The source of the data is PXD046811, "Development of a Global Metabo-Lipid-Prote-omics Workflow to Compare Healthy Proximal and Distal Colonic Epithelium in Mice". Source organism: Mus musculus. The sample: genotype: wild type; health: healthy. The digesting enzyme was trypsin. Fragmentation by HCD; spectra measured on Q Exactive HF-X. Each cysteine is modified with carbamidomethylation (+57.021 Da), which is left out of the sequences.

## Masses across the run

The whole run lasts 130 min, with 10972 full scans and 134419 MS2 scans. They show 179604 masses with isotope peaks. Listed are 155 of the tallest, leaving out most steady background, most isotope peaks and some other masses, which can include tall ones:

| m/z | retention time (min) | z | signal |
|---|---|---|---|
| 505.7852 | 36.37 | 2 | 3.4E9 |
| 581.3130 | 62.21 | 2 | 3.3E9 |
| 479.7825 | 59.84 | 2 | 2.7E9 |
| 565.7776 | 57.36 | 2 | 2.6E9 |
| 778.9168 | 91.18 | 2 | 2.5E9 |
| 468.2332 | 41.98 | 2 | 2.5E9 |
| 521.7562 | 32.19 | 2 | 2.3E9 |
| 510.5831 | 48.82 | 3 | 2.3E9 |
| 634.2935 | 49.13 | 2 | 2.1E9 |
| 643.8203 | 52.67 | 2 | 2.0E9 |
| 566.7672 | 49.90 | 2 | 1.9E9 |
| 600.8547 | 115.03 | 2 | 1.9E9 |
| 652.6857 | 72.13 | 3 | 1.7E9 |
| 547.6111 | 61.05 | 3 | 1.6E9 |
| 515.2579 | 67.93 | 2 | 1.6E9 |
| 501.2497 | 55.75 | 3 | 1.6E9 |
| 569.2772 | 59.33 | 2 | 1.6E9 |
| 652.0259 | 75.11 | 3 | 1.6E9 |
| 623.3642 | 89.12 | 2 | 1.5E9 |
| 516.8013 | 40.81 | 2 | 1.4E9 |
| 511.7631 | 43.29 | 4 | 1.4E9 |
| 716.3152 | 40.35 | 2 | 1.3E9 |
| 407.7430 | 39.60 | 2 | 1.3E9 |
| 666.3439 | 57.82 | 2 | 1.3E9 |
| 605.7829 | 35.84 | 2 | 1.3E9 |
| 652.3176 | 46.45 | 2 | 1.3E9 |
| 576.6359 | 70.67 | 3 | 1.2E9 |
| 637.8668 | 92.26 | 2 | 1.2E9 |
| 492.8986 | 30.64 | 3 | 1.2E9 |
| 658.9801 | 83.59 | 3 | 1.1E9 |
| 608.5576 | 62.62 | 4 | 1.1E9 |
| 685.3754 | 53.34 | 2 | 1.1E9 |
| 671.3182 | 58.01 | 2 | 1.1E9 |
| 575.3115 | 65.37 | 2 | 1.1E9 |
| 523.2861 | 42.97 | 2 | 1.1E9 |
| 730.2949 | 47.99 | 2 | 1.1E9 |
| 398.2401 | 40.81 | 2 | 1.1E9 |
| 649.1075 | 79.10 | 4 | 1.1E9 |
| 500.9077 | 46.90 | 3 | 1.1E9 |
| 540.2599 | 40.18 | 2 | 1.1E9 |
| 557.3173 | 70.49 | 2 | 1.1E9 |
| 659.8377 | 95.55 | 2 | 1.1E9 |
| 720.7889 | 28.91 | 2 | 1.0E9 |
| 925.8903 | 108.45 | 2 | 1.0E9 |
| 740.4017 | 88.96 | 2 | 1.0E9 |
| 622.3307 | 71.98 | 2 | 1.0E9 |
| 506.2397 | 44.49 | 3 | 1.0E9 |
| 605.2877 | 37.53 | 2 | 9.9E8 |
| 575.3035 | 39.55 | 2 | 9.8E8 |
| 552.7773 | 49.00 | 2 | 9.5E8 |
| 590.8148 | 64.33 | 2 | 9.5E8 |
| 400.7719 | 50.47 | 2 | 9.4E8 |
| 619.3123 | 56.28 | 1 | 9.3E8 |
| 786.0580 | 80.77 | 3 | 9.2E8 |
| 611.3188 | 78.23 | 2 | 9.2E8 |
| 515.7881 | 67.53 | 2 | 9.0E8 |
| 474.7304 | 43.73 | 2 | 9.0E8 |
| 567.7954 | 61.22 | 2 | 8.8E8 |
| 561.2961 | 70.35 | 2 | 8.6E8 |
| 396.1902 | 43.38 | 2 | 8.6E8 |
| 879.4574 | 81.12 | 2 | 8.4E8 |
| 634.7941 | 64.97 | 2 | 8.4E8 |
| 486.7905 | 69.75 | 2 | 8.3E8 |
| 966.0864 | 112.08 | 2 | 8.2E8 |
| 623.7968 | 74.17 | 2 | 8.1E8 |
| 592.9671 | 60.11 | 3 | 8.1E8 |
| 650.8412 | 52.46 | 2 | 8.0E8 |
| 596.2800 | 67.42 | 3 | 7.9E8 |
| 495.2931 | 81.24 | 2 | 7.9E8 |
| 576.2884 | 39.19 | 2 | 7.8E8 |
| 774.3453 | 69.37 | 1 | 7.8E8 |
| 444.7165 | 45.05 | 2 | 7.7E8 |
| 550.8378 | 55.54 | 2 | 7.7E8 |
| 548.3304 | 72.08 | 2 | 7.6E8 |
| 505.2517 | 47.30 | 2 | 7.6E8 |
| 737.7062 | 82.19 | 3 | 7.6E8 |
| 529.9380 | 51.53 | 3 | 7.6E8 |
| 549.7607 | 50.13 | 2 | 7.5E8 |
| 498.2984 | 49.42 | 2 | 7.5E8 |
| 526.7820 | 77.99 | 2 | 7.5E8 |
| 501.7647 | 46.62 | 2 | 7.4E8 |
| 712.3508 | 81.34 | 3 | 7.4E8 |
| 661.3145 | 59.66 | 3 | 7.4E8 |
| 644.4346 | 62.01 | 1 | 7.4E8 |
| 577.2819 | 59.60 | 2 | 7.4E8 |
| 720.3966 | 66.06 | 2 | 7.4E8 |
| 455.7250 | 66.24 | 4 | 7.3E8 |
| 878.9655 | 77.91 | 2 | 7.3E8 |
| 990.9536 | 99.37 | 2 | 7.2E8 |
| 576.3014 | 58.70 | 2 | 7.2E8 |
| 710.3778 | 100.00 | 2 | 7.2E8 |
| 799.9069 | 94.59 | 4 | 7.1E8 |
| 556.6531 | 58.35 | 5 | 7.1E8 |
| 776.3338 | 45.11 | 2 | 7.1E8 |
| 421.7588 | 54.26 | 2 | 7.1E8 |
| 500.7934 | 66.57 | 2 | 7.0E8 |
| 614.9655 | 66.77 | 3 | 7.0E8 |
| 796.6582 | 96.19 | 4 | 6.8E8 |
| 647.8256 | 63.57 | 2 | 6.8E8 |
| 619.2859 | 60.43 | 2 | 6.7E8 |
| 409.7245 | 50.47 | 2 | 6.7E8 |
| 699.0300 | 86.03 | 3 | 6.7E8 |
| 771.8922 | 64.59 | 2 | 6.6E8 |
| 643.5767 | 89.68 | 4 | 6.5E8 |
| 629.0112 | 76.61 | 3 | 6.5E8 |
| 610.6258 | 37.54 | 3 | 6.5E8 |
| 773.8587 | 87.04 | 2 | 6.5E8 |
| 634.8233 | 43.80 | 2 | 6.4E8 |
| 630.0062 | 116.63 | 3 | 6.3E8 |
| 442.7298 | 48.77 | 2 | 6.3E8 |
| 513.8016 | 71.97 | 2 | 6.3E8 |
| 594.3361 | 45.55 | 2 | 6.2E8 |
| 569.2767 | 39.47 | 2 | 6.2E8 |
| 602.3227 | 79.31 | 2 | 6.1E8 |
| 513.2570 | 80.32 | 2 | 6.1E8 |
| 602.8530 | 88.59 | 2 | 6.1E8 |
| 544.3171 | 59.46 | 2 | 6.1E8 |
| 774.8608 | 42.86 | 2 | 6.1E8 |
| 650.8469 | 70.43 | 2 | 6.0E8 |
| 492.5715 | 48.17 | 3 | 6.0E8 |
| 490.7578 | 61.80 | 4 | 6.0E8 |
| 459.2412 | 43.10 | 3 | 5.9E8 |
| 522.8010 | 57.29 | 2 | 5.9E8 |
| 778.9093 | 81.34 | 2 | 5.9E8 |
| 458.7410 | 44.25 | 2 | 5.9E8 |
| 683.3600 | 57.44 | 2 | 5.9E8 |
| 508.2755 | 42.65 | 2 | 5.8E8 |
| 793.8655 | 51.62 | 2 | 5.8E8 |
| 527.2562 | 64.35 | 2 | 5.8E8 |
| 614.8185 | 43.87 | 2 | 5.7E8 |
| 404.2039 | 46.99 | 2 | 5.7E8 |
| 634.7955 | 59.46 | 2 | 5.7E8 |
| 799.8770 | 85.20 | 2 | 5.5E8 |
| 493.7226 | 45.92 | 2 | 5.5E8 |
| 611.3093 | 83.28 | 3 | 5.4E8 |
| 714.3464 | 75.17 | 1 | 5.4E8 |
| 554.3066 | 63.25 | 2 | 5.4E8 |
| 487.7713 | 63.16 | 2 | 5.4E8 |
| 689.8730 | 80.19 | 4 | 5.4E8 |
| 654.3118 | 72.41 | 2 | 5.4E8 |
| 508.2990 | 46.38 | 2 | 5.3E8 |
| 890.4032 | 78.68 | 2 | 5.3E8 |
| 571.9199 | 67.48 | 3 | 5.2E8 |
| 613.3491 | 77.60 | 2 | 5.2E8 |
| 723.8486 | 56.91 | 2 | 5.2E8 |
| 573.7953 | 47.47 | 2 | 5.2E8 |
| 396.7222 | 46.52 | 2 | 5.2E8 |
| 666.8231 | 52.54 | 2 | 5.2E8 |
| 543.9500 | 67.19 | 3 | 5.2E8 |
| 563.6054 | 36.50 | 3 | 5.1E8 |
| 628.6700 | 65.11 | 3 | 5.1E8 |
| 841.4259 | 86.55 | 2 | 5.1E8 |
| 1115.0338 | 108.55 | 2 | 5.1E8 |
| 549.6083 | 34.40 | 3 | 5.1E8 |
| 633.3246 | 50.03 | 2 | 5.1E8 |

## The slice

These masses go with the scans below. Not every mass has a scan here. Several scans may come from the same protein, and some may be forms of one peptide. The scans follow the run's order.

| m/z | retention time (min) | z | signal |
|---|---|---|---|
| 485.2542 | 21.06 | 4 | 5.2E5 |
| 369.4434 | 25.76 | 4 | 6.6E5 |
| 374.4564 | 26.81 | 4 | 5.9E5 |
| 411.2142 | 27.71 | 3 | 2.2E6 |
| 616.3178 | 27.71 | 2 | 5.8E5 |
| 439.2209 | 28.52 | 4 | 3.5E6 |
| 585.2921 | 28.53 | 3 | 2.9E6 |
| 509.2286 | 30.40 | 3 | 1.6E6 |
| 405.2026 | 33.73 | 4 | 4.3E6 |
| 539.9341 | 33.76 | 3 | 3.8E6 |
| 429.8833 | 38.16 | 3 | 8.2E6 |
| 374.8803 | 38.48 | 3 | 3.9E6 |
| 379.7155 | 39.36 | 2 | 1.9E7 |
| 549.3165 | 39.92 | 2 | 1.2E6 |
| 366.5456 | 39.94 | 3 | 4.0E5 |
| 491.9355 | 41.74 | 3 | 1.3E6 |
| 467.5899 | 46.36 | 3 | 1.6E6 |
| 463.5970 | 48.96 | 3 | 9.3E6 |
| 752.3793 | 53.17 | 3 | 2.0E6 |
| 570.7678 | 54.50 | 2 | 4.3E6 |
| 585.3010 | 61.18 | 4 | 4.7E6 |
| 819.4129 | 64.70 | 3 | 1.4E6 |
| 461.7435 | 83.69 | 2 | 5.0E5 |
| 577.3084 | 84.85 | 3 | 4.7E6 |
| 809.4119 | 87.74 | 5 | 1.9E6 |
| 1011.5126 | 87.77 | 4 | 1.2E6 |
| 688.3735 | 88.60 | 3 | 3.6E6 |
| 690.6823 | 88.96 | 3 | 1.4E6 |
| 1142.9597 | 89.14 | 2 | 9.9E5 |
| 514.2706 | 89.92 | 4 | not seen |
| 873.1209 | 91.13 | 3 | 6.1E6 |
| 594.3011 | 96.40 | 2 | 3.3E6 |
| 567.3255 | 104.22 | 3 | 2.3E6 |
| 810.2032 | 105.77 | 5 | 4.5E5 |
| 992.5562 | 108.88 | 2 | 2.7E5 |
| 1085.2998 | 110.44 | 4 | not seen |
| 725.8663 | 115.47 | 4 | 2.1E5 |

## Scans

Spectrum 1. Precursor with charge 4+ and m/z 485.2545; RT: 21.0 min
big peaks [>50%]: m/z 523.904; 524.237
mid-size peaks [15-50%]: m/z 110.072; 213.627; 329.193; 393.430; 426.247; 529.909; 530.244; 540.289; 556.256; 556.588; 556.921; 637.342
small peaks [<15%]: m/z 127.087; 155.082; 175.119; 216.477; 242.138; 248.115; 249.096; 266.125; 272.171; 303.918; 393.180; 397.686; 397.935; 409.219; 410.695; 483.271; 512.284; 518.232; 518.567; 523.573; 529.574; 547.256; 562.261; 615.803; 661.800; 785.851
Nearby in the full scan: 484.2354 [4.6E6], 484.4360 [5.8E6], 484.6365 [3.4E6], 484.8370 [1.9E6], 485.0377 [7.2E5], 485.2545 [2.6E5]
Fragment assignments:
| m/z | ion |
|---|---|
| 175.119 | y1 |
| 272.171 | y2 |
| 483.271 | y4 |
| 242.138 | y4++ |
| 540.289 | y5 |
| 637.342 | y6 |
| 110.072 | imm H |
Sequence: NPHLGKPWAANNPGNPPR at M+1 - very likely, 85%

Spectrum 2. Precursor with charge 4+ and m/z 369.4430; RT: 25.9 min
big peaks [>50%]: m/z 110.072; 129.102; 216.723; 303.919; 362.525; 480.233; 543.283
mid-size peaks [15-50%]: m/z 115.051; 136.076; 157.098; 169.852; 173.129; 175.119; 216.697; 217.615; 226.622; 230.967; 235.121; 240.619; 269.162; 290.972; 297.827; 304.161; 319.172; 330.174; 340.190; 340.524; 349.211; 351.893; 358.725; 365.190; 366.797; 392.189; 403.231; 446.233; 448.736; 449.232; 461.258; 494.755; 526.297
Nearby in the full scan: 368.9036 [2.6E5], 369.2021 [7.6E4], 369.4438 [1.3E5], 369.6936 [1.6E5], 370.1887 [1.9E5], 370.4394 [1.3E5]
Fragment assignments:
| m/z | ion |
|---|---|
| 175.119 | y1 |
| 304.161 | y2 |
| 403.231 | y3 |
| 392.189 | y6++ |
| 448.736 | y7++ |
| 480.233 | b4 |
| 240.619 | b4++ |
| 365.190 | p-NH3++++ |
| 110.072 | imm H |
Sequence: ERGHVLENHVER - near certain, 99%
Protein: Inter-alpha-trypsin inhibitor heavy chain H1 (Itih1, Q61702)

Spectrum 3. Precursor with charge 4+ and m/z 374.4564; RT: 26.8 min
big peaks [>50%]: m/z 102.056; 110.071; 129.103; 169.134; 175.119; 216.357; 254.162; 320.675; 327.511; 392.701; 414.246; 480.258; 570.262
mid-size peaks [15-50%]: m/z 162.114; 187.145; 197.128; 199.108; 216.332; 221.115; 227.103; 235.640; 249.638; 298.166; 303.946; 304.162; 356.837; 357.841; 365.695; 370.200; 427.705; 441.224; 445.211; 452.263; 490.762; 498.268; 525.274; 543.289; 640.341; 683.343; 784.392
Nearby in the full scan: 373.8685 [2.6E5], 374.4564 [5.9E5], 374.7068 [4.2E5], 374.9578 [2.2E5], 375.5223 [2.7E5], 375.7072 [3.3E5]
Fragment assignments:
| m/z | ion |
|---|---|
| 175.119 | y1 |
| 304.162 | y2 |
| 441.224 | y3 |
| 221.115 | y3++ |
| 570.262 | y4 |
| 683.343 | y5 |
| 784.392 | y6 |
| 392.701 | y6++ |
| 490.762 | y8++ |
| 327.511 | y8+++ |
| 498.268 | b4-NH3 |
| 249.638 | b4-NH3++ |
| 298.166 | b5-NH3++ |
| 370.200 | p-NH3++++ |
| 102.056 | imm E |
| 110.071 | imm H |
Sequence: KRTEPVTLEHER - near certain, 99%
Protein: Lysophosphatidylserine lipase ABHD12 (Abhd12, Q99LR1)

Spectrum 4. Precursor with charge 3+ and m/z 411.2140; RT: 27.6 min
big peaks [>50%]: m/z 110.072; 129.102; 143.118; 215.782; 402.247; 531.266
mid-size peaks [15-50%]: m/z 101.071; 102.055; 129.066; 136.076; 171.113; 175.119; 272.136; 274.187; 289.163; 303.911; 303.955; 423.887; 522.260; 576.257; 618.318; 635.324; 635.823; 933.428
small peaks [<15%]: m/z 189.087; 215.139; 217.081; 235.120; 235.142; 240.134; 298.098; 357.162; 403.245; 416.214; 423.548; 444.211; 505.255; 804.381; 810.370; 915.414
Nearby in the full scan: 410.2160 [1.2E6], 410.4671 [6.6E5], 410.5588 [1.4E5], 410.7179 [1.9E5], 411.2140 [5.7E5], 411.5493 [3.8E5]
Fragment assignments:
| m/z | ion |
|---|---|
| 175.119 | y1 |
| 289.163 | y2 |
| 402.247 | y3 |
| 618.318 | y5 |
| 804.381 | y7 |
| 933.428 | y8 |
| 531.266 | y9++ |
| 171.113 | b2 |
| 272.136 | y2-NH3 |
| 915.414 | y8-H2O |
| 522.260 | y9-H2O++ |
| 143.118 | a2 |
| 444.211 | int. KEGE |
| 102.055 | imm E |
Sequence: AVKEGESELNR - near certain, 99%
Protein: Cytoskeleton-associated protein 4 (Ckap4, Q8BMK4)

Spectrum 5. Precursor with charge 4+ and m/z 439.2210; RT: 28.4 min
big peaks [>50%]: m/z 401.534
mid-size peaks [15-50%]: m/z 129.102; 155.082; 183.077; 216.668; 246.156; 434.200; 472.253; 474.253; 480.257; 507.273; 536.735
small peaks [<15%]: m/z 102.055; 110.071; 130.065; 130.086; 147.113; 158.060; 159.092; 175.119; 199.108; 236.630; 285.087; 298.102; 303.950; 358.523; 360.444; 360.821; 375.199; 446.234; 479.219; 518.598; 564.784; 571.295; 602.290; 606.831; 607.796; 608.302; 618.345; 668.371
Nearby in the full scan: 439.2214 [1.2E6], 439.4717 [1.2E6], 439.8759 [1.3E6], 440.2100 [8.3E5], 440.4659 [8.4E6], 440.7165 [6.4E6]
Fragment assignments:
| m/z | ion |
|---|---|
| 147.113 | y1 |
| 618.345 | y5 |
| 606.831 | y10++ |
| 480.257 | y12+++ |
| 360.444 | y12++++ |
| 518.598 | y13+++ |
| 129.102 | y1-H2O |
| 130.086 | y1-NH3 |
| 183.077 | b2-H2O |
| 298.102 | b3-H2O |
| 102.055 | a1 |
| 110.071 | imm H |
Sequence: EADPEHEKTVEDKVK - very likely, 90%
Protein: Calpastatin (Cast, P51125)

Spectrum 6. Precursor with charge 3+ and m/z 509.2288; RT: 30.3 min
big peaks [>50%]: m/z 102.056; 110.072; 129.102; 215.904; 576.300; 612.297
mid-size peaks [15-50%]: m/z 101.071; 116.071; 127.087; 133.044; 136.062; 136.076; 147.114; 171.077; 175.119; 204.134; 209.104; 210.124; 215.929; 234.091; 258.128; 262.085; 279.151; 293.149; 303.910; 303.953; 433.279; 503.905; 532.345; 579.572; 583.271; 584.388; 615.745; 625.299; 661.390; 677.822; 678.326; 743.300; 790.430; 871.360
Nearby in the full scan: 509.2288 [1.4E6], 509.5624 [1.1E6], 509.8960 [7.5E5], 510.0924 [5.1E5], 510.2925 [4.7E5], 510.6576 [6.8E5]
Fragment assignments:
| m/z | ion |
|---|---|
| 147.114 | y1 |
| 204.134 | y2 |
| 433.279 | y4 |
| 532.345 | y5 |
| 661.390 | y6 |
| 790.430 | y7 |
| 262.085 | b2 |
| 129.102 | y1-H2O |
| 133.044 | a1 |
| 234.091 | a2 |
| 102.056 | imm E |
Sequence: CTESEEEEVTKGK - near certain, 99%
Protein: Ubiquitin carboxyl-terminal hydrolase 14 (Usp14, Q9JMA1)

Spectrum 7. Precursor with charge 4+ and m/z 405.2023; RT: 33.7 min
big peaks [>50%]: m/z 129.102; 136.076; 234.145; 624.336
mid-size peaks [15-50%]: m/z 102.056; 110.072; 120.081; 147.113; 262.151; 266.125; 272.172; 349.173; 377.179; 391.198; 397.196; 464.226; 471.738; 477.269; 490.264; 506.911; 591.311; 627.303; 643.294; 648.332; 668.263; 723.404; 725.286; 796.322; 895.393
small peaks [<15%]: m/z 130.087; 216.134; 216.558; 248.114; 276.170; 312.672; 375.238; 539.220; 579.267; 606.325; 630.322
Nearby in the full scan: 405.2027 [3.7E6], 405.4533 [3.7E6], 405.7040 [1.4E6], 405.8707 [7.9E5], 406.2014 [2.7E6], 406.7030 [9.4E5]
Fragment assignments:
| m/z | ion |
|---|---|
| 147.113 | y1 |
| 234.145 | y2 |
| 349.173 | y3 |
| 477.269 | y4 |
| 624.336 | y5 |
| 312.672 | y5++ |
| 723.404 | y6 |
| 627.303 | y12++ |
| 464.226 | y13+++ |
| 506.911 | y15+++ |
| 895.393 | b10 |
| 130.087 | y1-NH3 |
| 216.134 | y2-H2O |
| 606.325 | y5-H2O |
| 129.102 | a2 |
| 266.125 | int. GAH |
| 276.170 | int. FK |
| 375.238 | int. VFK |
| 391.198 | int. FKD |
| 490.264 | int. VFKD |
| 102.056 | imm E |
| 110.072 | imm H |
| 120.081 | imm F |
Sequence: VGAHGSEEGAVFKDSK - near certain, 99%
Protein: Cytoskeleton-associated protein 4 (Ckap4, Q8BMK4)

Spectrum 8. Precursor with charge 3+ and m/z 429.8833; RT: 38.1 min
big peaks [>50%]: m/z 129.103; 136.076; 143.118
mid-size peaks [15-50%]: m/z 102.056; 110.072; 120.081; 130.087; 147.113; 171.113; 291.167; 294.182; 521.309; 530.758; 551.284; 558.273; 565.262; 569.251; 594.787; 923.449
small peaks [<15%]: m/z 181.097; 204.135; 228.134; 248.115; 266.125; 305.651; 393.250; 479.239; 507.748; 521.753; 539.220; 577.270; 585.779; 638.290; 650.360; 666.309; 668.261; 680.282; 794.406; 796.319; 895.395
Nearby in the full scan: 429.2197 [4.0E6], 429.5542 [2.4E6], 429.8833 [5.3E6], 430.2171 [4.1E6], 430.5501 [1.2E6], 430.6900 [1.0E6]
Relative to scan 7, this peptide measures about 330.15 Da lighter. Shared peaks include scan 7's b10 and y1. Shifted by that mass: that scan's y5 to 294.182 (y2 here), y6 to 393.250 (y3 here).
Fragment assignments:
| m/z | ion |
|---|---|
| 147.113 | y1 |
| 294.182 | y2 |
| 393.250 | y3 |
| 521.309 | y5 |
| 923.449 | y9 |
| 530.758 | y10++ |
| 594.787 | y12++ |
| 228.134 | b3 |
| 638.290 | b7 |
| 895.395 | b10 |
| 130.087 | y1-NH3 |
| 521.753 | y10-H2O++ |
| 585.779 | y12-H2O++ |
| 129.103 | a2 |
| 266.125 | int. GAH |
| 102.056 | imm E |
| 110.072 | imm H |
| 120.081 | imm F |
Sequence: VGAHGSEEGAVFK - near certain, 99%
Protein: Cytoskeleton-associated protein 4 (Ckap4, Q8BMK4)
Probably mixed in: AVTGYKDPYSGK, charge 3, m/z 429.22; its peaks: b2 171.113, y2 204.135, y3 291.167, y5 551.284, y6 666.309, y7 794.406

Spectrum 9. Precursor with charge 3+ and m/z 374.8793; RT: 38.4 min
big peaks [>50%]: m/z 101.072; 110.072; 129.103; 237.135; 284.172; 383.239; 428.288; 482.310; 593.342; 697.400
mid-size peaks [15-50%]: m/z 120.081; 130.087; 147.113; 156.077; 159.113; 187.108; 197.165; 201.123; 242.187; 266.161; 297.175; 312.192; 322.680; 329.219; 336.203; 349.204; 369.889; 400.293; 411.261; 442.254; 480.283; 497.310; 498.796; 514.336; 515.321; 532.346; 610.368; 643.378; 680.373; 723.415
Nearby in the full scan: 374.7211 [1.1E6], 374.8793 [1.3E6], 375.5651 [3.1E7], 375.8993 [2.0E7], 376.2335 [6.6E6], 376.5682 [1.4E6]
Fragment assignments: nothing assigned
Sequence: unidentified

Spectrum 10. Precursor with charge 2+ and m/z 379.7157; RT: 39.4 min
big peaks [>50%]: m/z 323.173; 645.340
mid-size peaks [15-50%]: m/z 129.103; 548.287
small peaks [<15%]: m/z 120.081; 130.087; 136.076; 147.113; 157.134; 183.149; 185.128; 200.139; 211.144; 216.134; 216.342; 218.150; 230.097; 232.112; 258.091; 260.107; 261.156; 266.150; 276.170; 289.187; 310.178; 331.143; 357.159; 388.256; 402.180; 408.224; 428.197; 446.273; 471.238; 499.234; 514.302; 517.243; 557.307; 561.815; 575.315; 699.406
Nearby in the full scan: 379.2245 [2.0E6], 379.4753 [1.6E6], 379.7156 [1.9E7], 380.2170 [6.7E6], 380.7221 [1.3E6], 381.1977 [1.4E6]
Fragment assignments:
| m/z | ion |
|---|---|
| 147.113 | y1 |
| 218.150 | y2 |
| 289.187 | y3 |
| 388.256 | y4 |
| 548.287 | y5 |
| 645.340 | y6 |
| 323.173 | y6++ |
| 211.144 | b2 |
| 129.103 | y1-H2O |
| 130.087 | y1-NH3 |
| 200.139 | y2-H2O |
| 183.149 | a2 |
| 230.097 | int. PC-CO |
| 232.112 | int. CV-CO |
| 258.091 | int. PC |
| 260.107 | int. CV |
| 331.143 | int. CVA |
| 357.159 | int. PCV |
| 402.180 | int. CVAA |
| 428.197 | int. PCVA |
| 499.234 | int. PCVAA |
Sequence: LPCVAAK - near certain, 99%
Protein: Citrate synthase, mitochondrial (Cs, Q9CZU6)

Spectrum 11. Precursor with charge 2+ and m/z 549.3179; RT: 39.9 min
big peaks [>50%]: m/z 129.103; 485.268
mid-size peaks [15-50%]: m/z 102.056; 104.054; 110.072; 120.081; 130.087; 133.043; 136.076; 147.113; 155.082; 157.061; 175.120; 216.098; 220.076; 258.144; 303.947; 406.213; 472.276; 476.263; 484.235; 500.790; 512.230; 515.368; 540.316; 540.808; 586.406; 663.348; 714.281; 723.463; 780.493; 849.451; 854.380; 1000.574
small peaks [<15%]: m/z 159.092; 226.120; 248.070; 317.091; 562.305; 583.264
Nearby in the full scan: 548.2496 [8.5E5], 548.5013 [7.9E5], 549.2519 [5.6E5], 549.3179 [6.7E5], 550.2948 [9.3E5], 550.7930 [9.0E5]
Fragment assignments:
| m/z | ion |
|---|---|
| 147.113 | y1 |
| 515.368 | y4 |
| 586.406 | y5 |
| 723.463 | y6 |
| 780.493 | y7 |
| 472.276 | y8++ |
| 1000.574 | y9 |
| 500.790 | y9++ |
| 155.082 | b2 |
| 512.230 | b5 |
| 583.264 | b6 |
| 476.263 | b9++ |
| 129.103 | y1-H2O |
| 130.087 | y1-NH3 |
| 484.235 | a5 |
| 540.316 | p-H2O++ |
| 540.808 | p-NH3++ |
| 110.072 | imm H |
| 136.076 | imm Y |
Sequence: PGYGHAVLRK - near certain, 99%
Protein: Citrate synthase, mitochondrial (Cs, Q9CZU6)

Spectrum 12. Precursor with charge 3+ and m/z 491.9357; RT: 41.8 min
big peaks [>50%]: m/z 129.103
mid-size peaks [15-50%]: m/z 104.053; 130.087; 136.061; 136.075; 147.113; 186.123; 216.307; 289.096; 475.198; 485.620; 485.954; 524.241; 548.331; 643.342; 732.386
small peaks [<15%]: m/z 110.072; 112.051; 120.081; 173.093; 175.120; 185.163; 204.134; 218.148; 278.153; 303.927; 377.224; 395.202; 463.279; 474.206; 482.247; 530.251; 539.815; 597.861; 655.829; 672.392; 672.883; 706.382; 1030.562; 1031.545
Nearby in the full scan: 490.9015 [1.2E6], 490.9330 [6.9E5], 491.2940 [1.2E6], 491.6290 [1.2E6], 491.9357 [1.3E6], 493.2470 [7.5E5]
Fragment assignments:
| m/z | ion |
|---|---|
| 147.113 | y1 |
| 218.148 | y2 |
| 732.386 | y7 |
| 530.251 | b5 |
| 643.342 | b6 |
| 129.103 | y1-H2O |
| 130.087 | y1-NH3 |
| 655.829 | b13-NH3++ |
Sequence: ASKDQLVAQDVTAK - very likely, 90%
Protein: Coiled-coil domain-containing protein 186 (Ccdc186, Q8C9S4)

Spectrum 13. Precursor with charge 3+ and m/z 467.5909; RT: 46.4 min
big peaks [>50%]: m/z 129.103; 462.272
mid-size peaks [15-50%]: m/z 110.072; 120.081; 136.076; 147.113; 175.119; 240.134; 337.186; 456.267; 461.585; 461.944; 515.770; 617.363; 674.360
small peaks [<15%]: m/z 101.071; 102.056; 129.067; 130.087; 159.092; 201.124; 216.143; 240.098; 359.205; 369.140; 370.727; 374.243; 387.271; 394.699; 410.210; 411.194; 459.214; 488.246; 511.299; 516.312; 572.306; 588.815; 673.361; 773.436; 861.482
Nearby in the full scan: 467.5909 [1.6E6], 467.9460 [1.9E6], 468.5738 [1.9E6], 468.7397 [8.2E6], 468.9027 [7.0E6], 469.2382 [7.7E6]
Fragment assignments:
| m/z | ion |
|---|---|
| 175.119 | y1 |
| 773.436 | y6 |
| 515.770 | y8++ |
| 572.306 | y9++ |
| 240.134 | b2-H2O |
| 461.585 | p-H2O+++ |
| 101.071 | imm Q |
| 102.056 | imm E |
Sequence: KEIQENQKDLR - very likely, 90%
Protein: UDP-glucose:glycoprotein glucosyltransferase 1 (Uggt2, E9Q4X2)
Probably mixed in: QGVKKPFTEVIR, charge 3, m/z 467.94; its peaks: y3 387.271, y4 516.312, y5 617.363, y7 861.482

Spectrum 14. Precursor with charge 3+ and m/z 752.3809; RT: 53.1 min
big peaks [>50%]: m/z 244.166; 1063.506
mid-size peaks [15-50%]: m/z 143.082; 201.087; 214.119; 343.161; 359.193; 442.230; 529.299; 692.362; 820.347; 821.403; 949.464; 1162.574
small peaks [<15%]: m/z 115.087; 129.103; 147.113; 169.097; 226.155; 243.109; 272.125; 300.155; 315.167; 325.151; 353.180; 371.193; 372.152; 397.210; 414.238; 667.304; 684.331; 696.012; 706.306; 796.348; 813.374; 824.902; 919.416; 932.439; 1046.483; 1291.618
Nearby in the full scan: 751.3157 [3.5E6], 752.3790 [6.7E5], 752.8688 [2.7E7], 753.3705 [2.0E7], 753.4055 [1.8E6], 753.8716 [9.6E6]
Fragment assignments:
| m/z | ion |
|---|---|
| 821.403 | y7 |
| 1063.506 | y9 |
| 1162.574 | y10 |
| 1291.618 | y11 |
| 414.238 | y3-NH3 |
| 315.167 | y5-H2O++ |
| 1046.483 | y9-NH3 |
| 169.097 | b2-H2O |
| 300.155 | int. AEV |
| 397.210 | int. PAEV |
Sequence: VSASSVTYPAEVQNSSSEQKR at M+1 - toss-up, 60% or LGNSCEFRLLSKEGPAHDPK - long shot, 15%
Protein: Fibrous sheath-interacting protein 2 (Fsip2, A2ARZ3), if the peptide is right

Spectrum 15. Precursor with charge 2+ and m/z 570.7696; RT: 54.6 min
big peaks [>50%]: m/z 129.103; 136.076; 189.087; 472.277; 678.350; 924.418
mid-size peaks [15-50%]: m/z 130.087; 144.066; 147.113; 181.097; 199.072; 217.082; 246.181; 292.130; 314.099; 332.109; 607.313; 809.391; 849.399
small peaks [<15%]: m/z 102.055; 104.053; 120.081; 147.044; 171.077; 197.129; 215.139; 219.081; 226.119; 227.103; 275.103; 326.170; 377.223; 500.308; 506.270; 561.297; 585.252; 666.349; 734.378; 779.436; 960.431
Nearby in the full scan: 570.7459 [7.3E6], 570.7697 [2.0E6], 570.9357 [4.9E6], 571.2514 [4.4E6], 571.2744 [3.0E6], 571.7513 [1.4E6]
Fragment assignments:
| m/z | ion |
|---|---|
| 147.113 | y1 |
| 246.181 | y2 |
| 472.277 | y4 |
| 734.378 | y6 |
| 849.399 | y7 |
| 292.130 | b2 |
| 129.103 | y1-H2O |
| 130.087 | y1-NH3 |
| 960.431 | y8-NH3 |
| 275.103 | b2-NH3 |
| 326.170 | int. PEV |
| 102.055 | imm E |
| 120.081 | imm F |
| 136.076 | imm Y |
Sequence: YQDFDPEVK - very likely, 90%
Protein: Prothrombin (F2, P19221)

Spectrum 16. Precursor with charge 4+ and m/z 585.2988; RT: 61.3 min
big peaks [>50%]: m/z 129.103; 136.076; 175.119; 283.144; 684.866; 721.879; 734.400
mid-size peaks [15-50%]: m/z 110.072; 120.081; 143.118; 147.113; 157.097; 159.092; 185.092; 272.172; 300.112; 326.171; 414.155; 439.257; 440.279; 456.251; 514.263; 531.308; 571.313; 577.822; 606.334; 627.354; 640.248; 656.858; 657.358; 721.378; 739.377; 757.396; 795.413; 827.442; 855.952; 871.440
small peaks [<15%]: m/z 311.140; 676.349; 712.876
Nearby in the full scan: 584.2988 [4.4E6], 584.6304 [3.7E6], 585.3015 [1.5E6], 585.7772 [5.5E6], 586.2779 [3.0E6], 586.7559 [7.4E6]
Fragment assignments: nothing assigned
Sequence: unknown

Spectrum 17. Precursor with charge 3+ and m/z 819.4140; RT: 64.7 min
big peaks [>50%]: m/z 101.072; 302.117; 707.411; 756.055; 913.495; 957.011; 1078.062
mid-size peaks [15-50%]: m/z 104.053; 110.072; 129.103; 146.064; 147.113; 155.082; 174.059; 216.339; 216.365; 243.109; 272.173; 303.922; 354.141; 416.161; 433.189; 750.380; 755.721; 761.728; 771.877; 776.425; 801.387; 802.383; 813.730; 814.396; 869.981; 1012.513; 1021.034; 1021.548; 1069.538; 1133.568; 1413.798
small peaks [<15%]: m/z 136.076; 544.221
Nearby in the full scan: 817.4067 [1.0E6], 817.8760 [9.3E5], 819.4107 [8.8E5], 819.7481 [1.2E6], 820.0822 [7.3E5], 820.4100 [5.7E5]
Fragment assignments:
| m/z | ion |
|---|---|
| 147.113 | y1 |
| 1413.798 | y14 |
| 707.411 | y14++ |
| 869.981 | y17++ |
| 913.495 | y18++ |
| 957.011 | y19++ |
| 1021.034 | y20++ |
| 1078.062 | y21++ |
| 761.728 | y22+++ |
| 174.059 | b1 |
| 302.117 | b2 |
| 416.161 | b3 |
| 544.221 | b4 |
| 129.103 | y1-H2O |
| 1069.538 | y21-NH3++ |
| 1133.568 | y22-NH3++ |
| 146.064 | a1 |
| 813.730 | p-NH3+++ |
| 155.082 | int. PG |
| 243.109 | int. QN |
| 101.072 | imm Q |
| 104.053 | imm M |
| 110.072 | imm H |
Sequence: (ac)-MQNQSSTSHPGASISLSRPSLTK - very likely, 90%
Protein: SOSS complex subunit C (Inip, Q3TXT3)

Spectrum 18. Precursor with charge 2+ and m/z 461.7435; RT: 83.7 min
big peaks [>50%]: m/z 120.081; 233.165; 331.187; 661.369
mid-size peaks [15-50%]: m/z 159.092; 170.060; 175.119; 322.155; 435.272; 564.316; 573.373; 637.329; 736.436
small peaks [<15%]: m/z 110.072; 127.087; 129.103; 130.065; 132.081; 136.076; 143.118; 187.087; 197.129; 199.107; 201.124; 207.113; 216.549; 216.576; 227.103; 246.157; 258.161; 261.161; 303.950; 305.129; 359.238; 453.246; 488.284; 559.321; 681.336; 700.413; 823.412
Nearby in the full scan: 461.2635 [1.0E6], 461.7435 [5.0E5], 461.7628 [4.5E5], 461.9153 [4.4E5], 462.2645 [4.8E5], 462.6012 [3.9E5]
Fragment assignments:
| m/z | ion |
|---|---|
| 175.119 | y1 |
| 435.272 | y3 |
| 637.329 | y5 |
| 823.412 | y6 |
| 258.161 | a2 |
| 120.081 | imm F |
| 159.092 | imm W |
Sequence: VWSDFLR - very likely, 95%
Protein: Protein misato homolog 1 (Msto1, Q2YDW2)

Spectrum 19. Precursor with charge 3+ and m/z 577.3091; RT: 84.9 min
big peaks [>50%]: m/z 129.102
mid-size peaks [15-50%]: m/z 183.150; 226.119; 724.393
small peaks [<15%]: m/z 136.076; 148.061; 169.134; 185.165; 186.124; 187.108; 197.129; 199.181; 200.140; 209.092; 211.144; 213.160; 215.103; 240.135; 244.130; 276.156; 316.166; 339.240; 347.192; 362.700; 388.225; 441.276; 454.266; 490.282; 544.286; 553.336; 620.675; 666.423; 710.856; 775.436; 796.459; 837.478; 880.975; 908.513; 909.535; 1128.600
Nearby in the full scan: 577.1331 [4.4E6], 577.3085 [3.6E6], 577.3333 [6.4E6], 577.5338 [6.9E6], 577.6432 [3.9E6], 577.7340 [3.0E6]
Fragment assignments:
| m/z | ion |
|---|---|
| 316.166 | y5++ |
| 1128.600 | y10 |
Sequence: KCLAEAAELLNREGR - toss-up, 60%
Protein: TPR and ankyrin repeat-containing protein 1 (Trank1, Q8BV79), if the peptide is right

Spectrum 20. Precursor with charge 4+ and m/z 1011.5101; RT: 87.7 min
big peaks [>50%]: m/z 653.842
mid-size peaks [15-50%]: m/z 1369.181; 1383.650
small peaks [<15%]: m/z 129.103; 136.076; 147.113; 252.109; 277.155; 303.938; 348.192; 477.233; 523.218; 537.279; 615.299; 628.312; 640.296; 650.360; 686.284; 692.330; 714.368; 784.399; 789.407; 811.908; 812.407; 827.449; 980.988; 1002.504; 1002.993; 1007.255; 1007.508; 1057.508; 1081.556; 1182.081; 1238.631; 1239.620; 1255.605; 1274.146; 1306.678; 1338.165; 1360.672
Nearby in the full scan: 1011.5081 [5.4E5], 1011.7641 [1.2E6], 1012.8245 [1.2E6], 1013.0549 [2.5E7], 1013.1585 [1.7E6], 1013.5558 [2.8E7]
Fragment assignments:
| m/z | ion |
|---|---|
| 147.113 | y1 |
| 789.407 | y7 |
| 1306.678 | y12 |
| 653.842 | y12++ |
| 980.988 | y18++ |
| 1182.081 | y22++ |
| 1238.631 | y23++ |
| 1274.146 | y24++ |
| 1338.165 | y25++ |
| 615.299 | b5 |
| 714.368 | b6 |
| 827.449 | b7 |
| 1255.605 | b11 |
| 628.312 | b11++ |
| 784.399 | b14++ |
| 1369.181 | b25++ |
| 129.103 | y1-H2O |
| 1360.672 | b25-NH3++ |
| 1007.255 | p-NH3++++ |
| 1007.508 | p-NH3++++ 13C |
Sequence: KVEEEVINDQALQALSDSLGTRQPDPPSHVSQAEQVK - very likely, 90%
Protein: Calpastatin (Cast, P51125)
Probably mixed in: LYAYEPSDTALLYDNM(ox)K, charge 2, m/z 1011.97; its peaks: b2 277.155, b3 348.192, y4 523.218, b5 640.296, y5 686.284, y12 1383.650

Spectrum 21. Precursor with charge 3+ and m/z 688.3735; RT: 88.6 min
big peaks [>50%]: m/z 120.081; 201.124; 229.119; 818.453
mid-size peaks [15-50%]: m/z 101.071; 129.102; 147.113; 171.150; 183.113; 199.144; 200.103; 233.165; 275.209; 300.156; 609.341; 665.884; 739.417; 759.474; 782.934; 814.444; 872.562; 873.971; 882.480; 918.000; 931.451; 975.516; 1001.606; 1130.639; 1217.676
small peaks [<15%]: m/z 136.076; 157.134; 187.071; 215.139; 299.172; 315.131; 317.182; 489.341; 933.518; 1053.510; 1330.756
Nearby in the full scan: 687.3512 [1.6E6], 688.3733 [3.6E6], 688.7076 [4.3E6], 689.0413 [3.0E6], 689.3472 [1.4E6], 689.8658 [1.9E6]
Fragment assignments:
| m/z | ion |
|---|---|
| 147.113 | y1 |
| 275.209 | y2 |
| 489.341 | y4 |
| 759.474 | y7 |
| 872.562 | y8 |
| 1001.606 | y9 |
| 1130.639 | y10 |
| 1217.676 | y11 |
| 609.341 | y11++ |
| 1330.756 | y12 |
| 665.884 | y12++ |
| 739.417 | y13++ |
| 782.934 | y14++ |
| 818.453 | y15++ |
| 882.480 | y16++ |
| 918.000 | y17++ |
| 975.516 | y18++ |
| 229.119 | b2 |
| 300.156 | b3 |
| 129.102 | y1-H2O |
| 873.971 | y16-NH3++ |
| 201.124 | a2 |
| 187.071 | int. DA |
| 200.103 | int. AQ |
| 215.139 | int. TI |
| 315.131 | int. DAQ |
| 101.071 | imm Q |
| 120.081 | imm F |
Sequence: LDAQASFLSEELAAQTIKK - near certain, 99%
Protein: Inter-alpha-trypsin inhibitor heavy chain H1 (Itih1, Q61702)

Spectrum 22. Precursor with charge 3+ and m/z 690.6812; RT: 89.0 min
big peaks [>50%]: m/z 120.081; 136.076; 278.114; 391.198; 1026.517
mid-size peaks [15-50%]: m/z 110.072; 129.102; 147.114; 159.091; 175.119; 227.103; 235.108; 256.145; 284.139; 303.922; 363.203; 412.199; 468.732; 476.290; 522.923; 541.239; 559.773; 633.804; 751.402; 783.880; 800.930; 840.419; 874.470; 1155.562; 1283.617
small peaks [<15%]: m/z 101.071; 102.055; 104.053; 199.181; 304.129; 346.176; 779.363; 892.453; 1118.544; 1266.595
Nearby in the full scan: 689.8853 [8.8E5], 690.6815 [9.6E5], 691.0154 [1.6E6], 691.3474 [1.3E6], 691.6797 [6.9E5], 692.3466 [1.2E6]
Fragment assignments:
| m/z | ion |
|---|---|
| 175.119 | y1 |
| 1026.517 | y9 |
| 1155.562 | y10 |
| 1283.617 | y11 |
| 783.880 | y13++ |
| 840.419 | y14++ |
| 278.114 | b3 |
| 391.198 | b4 |
| 1266.595 | y11-NH3 |
| 633.804 | y11-NH3++ |
| 363.203 | a4 |
| 227.103 | int. EP |
| 256.145 | int. PW-CO |
| 284.139 | int. PW |
| 412.199 | int. PWQ |
| 541.239 | int. PWQE |
| 101.071 | imm Q |
| 102.055 | imm E |
| 104.053 | imm M |
| 110.072 | imm H |
| 136.076 | imm Y |
| 159.091 | imm W |
Sequence: GGYILPWQEPAMNTHLSR - very likely, 90%
Protein: Sucrase-isomaltase, intestinal (Mgam, A0A571BF69)

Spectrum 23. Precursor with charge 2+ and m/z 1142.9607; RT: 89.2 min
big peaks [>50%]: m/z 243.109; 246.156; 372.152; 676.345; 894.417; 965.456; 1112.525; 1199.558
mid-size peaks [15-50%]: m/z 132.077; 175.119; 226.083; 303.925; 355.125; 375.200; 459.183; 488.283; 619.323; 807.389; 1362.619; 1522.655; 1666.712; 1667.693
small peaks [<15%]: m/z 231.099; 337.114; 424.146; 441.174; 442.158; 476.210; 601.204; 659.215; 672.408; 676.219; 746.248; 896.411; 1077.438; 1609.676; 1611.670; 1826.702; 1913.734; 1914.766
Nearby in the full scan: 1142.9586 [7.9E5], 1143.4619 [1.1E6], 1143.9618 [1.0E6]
Fragment assignments:
| m/z | ion |
|---|---|
| 175.119 | y1 |
| 246.156 | y2 |
| 375.200 | y3 |
| 488.283 | y4 |
| 619.323 | y5 |
| 676.345 | y6 |
| 807.389 | y7 |
| 894.417 | y8 |
| 965.456 | y9 |
| 1112.525 | y10 |
| 1199.558 | y11 |
| 1362.619 | y12 |
| 1522.655 | y13 |
| 1609.676 | y14 |
| 1666.712 | y15 |
| 243.109 | b2 |
| 372.152 | b3 |
| 459.183 | b4 |
| 226.083 | b2-NH3 |
| 355.125 | b3-NH3 |
| 441.174 | b4-H2O |
| 442.158 | b4-NH3 |
| 601.204 | b5-H2O |
| 659.215 | b6-NH3 |
| 746.248 | b7-NH3 |
Sequence: NQESCGSCYSFASMGMLEAR - near certain, 99%
Protein: Dipeptidyl peptidase 1 (Ctsc, P97821)

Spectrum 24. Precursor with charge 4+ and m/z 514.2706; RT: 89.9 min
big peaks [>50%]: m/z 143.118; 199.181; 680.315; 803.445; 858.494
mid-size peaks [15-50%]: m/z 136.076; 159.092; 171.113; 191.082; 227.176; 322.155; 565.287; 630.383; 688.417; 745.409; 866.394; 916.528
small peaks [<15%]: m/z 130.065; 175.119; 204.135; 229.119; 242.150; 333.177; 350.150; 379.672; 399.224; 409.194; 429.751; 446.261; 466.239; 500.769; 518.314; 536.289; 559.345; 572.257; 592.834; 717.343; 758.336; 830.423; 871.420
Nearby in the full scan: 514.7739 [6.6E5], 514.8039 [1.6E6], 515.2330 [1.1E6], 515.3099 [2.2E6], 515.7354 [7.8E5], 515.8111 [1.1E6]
Fragment assignments: nothing assigned
Sequence: no confident match

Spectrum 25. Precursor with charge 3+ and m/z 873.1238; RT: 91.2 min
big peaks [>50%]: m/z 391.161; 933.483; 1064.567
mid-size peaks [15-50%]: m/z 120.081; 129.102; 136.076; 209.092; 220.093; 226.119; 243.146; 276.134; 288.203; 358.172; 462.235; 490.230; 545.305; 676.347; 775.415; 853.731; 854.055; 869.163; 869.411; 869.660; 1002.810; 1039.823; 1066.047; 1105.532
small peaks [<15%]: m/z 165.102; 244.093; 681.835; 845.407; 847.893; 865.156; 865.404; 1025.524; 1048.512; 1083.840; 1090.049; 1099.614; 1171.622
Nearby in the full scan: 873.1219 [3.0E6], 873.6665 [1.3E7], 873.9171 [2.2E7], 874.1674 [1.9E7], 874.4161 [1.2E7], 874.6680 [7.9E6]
Fragment assignments:
| m/z | ion |
|---|---|
| 1064.567 | y24++ |
| 1171.622 | y26++ |
| 276.134 | b2 |
| 391.161 | b3 |
| 490.230 | b4 |
| 129.102 | y1-H2O |
| 462.235 | a4 |
| 244.093 | int. GGE |
| 120.081 | imm F |
Sequence: FQDVPSAGGESVAGGGTVATALDKVVGK - toss-up, 60%
Protein: Calpastatin (Cast, P51125), if the peptide is right

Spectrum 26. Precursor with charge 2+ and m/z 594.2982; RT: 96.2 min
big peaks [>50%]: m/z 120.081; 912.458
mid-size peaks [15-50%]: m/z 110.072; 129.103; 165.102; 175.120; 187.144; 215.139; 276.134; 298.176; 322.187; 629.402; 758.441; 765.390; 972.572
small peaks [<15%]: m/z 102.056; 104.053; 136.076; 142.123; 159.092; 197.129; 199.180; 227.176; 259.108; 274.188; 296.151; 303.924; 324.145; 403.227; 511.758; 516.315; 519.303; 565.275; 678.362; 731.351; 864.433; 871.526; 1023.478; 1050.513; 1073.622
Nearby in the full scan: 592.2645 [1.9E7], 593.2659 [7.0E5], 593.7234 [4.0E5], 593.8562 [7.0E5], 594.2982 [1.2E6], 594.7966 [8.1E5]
Fragment assignments:
| m/z | ion |
|---|---|
| 175.120 | y1 |
| 322.187 | y2 |
| 565.275 | y4 |
| 678.362 | y5 |
| 765.390 | y6 |
| 912.458 | y7 |
| 276.134 | b2 |
| 1023.478 | y8-NH3 |
| 511.758 | y8-H2O++ |
| 259.108 | b2-NH3 |
| 120.081 | imm F |
Sequence: FQFSLQDFR - near certain, 99%
Protein: Serine/threonine-protein kinase N2 (Pkn2, Q8BWW9)
Probably mixed in: LTTLELLEVR, charge 2, m/z 593.86; its peaks: b2 215.139, y2 274.188, y3 403.227, y4 516.315, y5 629.402, y6 758.441, y7 871.526, y8 972.572, y9 1073.622

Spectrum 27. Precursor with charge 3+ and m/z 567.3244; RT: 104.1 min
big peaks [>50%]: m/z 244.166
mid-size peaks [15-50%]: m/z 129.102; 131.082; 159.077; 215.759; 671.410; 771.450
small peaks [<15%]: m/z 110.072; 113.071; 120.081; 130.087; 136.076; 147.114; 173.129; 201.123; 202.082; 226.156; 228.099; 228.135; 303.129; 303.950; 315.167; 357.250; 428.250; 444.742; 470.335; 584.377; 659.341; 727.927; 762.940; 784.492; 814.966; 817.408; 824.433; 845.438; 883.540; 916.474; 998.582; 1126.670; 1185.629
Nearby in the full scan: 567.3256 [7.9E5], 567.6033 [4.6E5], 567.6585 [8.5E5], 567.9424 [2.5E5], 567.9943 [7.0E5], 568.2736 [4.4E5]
Fragment assignments:
| m/z | ion |
|---|---|
| 147.114 | y1 |
| 244.166 | y2 |
| 357.250 | y3 |
| 470.335 | y4 |
| 584.377 | y5 |
| 671.410 | y6 |
| 784.492 | y7 |
| 998.582 | y9 |
| 727.927 | y13++ |
| 771.450 | y14++ |
| 814.966 | y15++ |
| 159.077 | b2 |
| 817.408 | b8 |
| 916.474 | b9 |
| 129.102 | y1-H2O |
| 130.087 | y1-NH3 |
| 226.156 | y2-H2O |
| 762.940 | y14-NH3++ |
| 228.099 | b3-H2O |
| 131.082 | a2 |
| 173.129 | int. LS-CO |
| 201.123 | int. LS |
| 202.082 | int. SN |
| 228.135 | int. NL |
| 303.129 | int. STN |
| 315.167 | int. LSN |
| 428.250 | int. LSNL |
Sequence: ASSTNLKDVLSNLIPK - near certain, 99%
Protein: Citrate synthase, mitochondrial (Cs, Q9CZU6)

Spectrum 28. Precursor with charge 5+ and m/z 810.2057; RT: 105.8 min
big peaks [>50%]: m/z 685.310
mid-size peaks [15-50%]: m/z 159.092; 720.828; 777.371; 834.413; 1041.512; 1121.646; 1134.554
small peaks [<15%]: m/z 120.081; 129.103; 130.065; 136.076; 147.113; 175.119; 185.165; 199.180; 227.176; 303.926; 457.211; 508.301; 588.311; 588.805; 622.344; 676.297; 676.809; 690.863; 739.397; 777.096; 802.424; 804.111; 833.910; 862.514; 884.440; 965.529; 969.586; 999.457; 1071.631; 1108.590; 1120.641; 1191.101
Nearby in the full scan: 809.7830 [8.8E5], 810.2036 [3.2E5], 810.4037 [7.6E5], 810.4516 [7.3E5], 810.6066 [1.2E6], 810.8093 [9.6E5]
Fragment assignments:
| m/z | ion |
|---|---|
| 175.119 | y1 |
| 508.301 | y4 |
| 622.344 | y5 |
| 884.440 | y7 |
| 999.457 | y8 |
| 685.310 | y12++ |
| 457.211 | y12+++ |
| 720.828 | y13++ |
| 777.371 | y14++ |
| 833.910 | y15++ |
| 1041.512 | b19++ |
| 1134.554 | b20++ |
| 1191.101 | b21++ |
| 676.297 | y12-H2O++ |
| 199.180 | int. LL-CO |
| 227.176 | int. LL |
| 120.081 | imm F |
| 136.076 | imm Y |
| 159.092 | imm W |
| 834.413 | y15++ 13C |
Sequence: ESHLLNDEDLTQAKPIYGGWLLLAPDGTDFDNPVHR - very likely, 90%
Protein: Myosin phosphatase Rho-interacting protein (Mprip, P97434)

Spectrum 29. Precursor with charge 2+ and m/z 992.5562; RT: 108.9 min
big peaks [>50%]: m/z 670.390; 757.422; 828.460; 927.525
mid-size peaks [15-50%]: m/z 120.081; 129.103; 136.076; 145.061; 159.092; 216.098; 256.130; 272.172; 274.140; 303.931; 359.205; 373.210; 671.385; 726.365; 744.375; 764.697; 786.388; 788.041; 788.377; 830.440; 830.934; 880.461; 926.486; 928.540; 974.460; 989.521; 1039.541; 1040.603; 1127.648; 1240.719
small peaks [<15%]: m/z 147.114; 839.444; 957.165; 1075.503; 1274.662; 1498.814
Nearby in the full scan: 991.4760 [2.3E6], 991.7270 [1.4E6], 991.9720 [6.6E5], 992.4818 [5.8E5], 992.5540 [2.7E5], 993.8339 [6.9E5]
Fragment assignments:
| m/z | ion |
|---|---|
| 272.172 | y2 |
| 359.205 | y3 |
| 670.390 | y6 |
| 757.422 | y7 |
| 828.460 | y8 |
| 927.525 | y9 |
| 1040.603 | y10 |
| 1127.648 | y11 |
| 1240.719 | y12 |
| 1498.814 | y14 |
| 274.140 | b3 |
| 373.210 | b4 |
| 744.375 | b7 |
| 256.130 | b3-H2O |
| 726.365 | b7-H2O |
| 926.486 | b9-H2O |
Sequence: SSVVIEELSLVASPTLSPR - near certain, 99%
Protein: Serine/threonine-protein kinase N2 (Pkn2, Q8BWW9)

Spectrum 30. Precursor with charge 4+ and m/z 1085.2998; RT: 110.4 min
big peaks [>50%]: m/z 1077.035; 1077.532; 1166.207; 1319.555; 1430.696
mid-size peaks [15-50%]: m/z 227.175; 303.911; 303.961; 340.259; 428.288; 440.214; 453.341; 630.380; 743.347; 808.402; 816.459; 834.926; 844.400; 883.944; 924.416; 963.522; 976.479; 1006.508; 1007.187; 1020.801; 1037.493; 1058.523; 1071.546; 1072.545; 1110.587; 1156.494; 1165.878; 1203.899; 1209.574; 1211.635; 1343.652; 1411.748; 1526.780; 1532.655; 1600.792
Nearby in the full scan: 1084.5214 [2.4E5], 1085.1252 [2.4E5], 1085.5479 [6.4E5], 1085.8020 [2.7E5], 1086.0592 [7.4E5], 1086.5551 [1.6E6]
Fragment assignments:
| m/z | ion |
|---|---|
| 924.416 | y8 |
| 1037.493 | y9 |
| 1209.574 | y11 |
| 834.926 | b15++ |
| 1077.532 | b30+++ |
Sequence: RAALPSHVVTM(ox)LDNFPTNLHPMSQLSAAITALNSESNFAR - toss-up, 50% or RAALPSHVVTMLDNFPTNLHPM(ox)SQLSAAITALNSESNFAR - long shot, 5%
Protein: Citrate synthase, mitochondrial (Cs, Q9CZU6), if the peptide is right
Probably mixed in: EISQLGISGDITLTSANHAMI, charge 2, m/z 1086.05; its peaks: y7 743.347, y10 1058.523, y13 1343.652, y16 1600.792

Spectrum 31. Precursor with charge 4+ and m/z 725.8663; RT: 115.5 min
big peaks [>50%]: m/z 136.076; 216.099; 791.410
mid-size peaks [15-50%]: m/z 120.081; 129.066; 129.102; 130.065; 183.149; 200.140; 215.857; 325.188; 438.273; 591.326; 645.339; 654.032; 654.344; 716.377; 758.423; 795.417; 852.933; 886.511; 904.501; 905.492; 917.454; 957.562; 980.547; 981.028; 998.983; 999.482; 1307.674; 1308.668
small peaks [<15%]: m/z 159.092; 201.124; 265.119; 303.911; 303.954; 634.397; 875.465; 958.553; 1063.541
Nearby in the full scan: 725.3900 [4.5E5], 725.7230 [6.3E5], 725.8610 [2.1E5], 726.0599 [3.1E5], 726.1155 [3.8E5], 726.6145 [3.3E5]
Fragment assignments:
| m/z | ion |
|---|---|
| 645.339 | y6 |
| 758.423 | y7 |
| 886.511 | y8 |
| 957.562 | y9 |
| 795.417 | y14++ |
| 852.933 | y15++ |
| 917.454 | y16++ |
| 998.983 | y17++ |
| 200.140 | b2 |
| 791.410 | b6 |
| 904.501 | b7 |
| 129.102 | y1-H2O |
| 201.124 | y2-NH3 |
| 136.076 | imm Y |
| 159.092 | imm W |
| 999.482 | y17++ 13C |
Sequence: AKYWELIYEDCMDLIAKLPCVAAK - very likely, 90%
Protein: Citrate synthase, mitochondrial (Cs, Q9CZU6)

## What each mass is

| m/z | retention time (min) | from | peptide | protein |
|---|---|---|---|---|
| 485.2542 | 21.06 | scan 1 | NPHLGKPWAANNPGNPPR at M+1 | - |
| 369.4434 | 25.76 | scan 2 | ERGHVLENHVER | Itih1 |
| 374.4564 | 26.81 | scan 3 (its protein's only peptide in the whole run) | KRTEPVTLEHER | Abhd12 (rests on one peptide) |
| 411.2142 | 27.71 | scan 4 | AVKEGESELNR | Ckap4 |
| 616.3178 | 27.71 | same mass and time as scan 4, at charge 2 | AVKEGESELNR | Ckap4 |
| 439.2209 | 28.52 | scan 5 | EADPEHEKTVEDKVK | Cast |
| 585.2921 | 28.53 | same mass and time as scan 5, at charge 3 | EADPEHEKTVEDKVK | Cast |
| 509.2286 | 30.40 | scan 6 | CTESEEEEVTKGK | Usp14 |
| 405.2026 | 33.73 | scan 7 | VGAHGSEEGAVFKDSK | Ckap4 |
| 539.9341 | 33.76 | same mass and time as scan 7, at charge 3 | VGAHGSEEGAVFKDSK | Ckap4 |
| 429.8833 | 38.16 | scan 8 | VGAHGSEEGAVFK | Ckap4 |
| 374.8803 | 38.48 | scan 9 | no label | - |
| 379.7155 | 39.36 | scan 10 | LPCVAAK | Cs |
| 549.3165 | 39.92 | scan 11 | PGYGHAVLRK | Cs |
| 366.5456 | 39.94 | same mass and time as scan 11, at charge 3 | PGYGHAVLRK | Cs |
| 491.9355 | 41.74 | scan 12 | ASKDQLVAQDVTAK | Ccdc186 |
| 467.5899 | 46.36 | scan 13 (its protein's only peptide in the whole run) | KEIQENQKDLR | Uggt2 (rests on one peptide) |
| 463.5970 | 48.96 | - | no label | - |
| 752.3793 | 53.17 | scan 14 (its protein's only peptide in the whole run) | VSASSVTYPAEVQNSSSEQKR at M+1 (uncertain) | Fsip2, if the peptide is right (rests on one peptide) |
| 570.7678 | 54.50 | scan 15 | YQDFDPEVK | F2 |
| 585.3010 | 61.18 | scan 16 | no label | - |
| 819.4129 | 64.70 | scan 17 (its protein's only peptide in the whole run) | (ac)-MQNQSSTSHPGASISLSRPSLTK | Inip (rests on one peptide) |
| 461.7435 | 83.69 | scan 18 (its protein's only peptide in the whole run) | VWSDFLR | Msto1 (rests on one peptide) |
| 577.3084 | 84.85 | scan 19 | KCLAEAAELLNREGR (uncertain) | Trank1, if the peptide is right |
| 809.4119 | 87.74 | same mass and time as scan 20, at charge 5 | KVEEEVINDQALQALSDSLGTRQPDPPSHVSQAEQVK | Cast |
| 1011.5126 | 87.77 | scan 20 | KVEEEVINDQALQALSDSLGTRQPDPPSHVSQAEQVK | Cast |
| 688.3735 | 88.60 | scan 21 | LDAQASFLSEELAAQTIKK | Itih1 |
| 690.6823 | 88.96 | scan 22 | GGYILPWQEPAMNTHLSR | Mgam |
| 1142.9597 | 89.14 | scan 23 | NQESCGSCYSFASMGMLEAR | Ctsc |
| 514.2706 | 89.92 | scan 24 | no label | - |
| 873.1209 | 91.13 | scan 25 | FQDVPSAGGESVAGGGTVATALDKVVGK (uncertain) | Cast, if the peptide is right |
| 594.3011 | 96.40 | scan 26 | FQFSLQDFR | Pkn2 |
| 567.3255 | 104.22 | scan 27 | ASSTNLKDVLSNLIPK | Cs |
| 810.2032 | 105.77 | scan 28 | ESHLLNDEDLTQAKPIYGGWLLLAPDGTDFDNPVHR | Mprip |
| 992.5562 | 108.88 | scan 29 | SSVVIEELSLVASPTLSPR | Pkn2 |
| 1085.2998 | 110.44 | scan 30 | RAALPSHVVTM(ox)LDNFPTNLHPMSQLSAAITALNSESNFAR (uncertain) | Cs, if the peptide is right |
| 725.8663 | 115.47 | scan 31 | AKYWELIYEDCMDLIAKLPCVAAK | Cs |

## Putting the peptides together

- Scans 2 and 21: 2 peptides of Inter-alpha-trypsin inhibitor heavy chain H1 (Itih1, Q61702). These scans cover residues 202-220 and 550-561 of its 907 residues.
- Scans 4, 7 and 8: 3 peptides of Cytoskeleton-associated protein 4 (Ckap4, Q8BMK4). These scans cover residues 168-178 and 362-377 of its 575 residues.
- Scans 5 and 20: 2 peptides of Calpastatin (Cast, P51125). These scans cover residues 360-396 and 523-537 of its 788 residues. Scan 25 may belong here too.
- Scans 10, 11, 27 and 31: 4 peptides of Citrate synthase, mitochondrial (Cs, Q9CZU6). These scans cover residues 28-43, 192-215 and 343-352 of its 464 residues. Scan 30 may belong here too.
- Scans 26 and 29: 2 peptides of Serine/threonine-protein kinase N2 (Pkn2, Q8BWW9). These scans cover residues 289-307 and 649-657 of its 983 residues.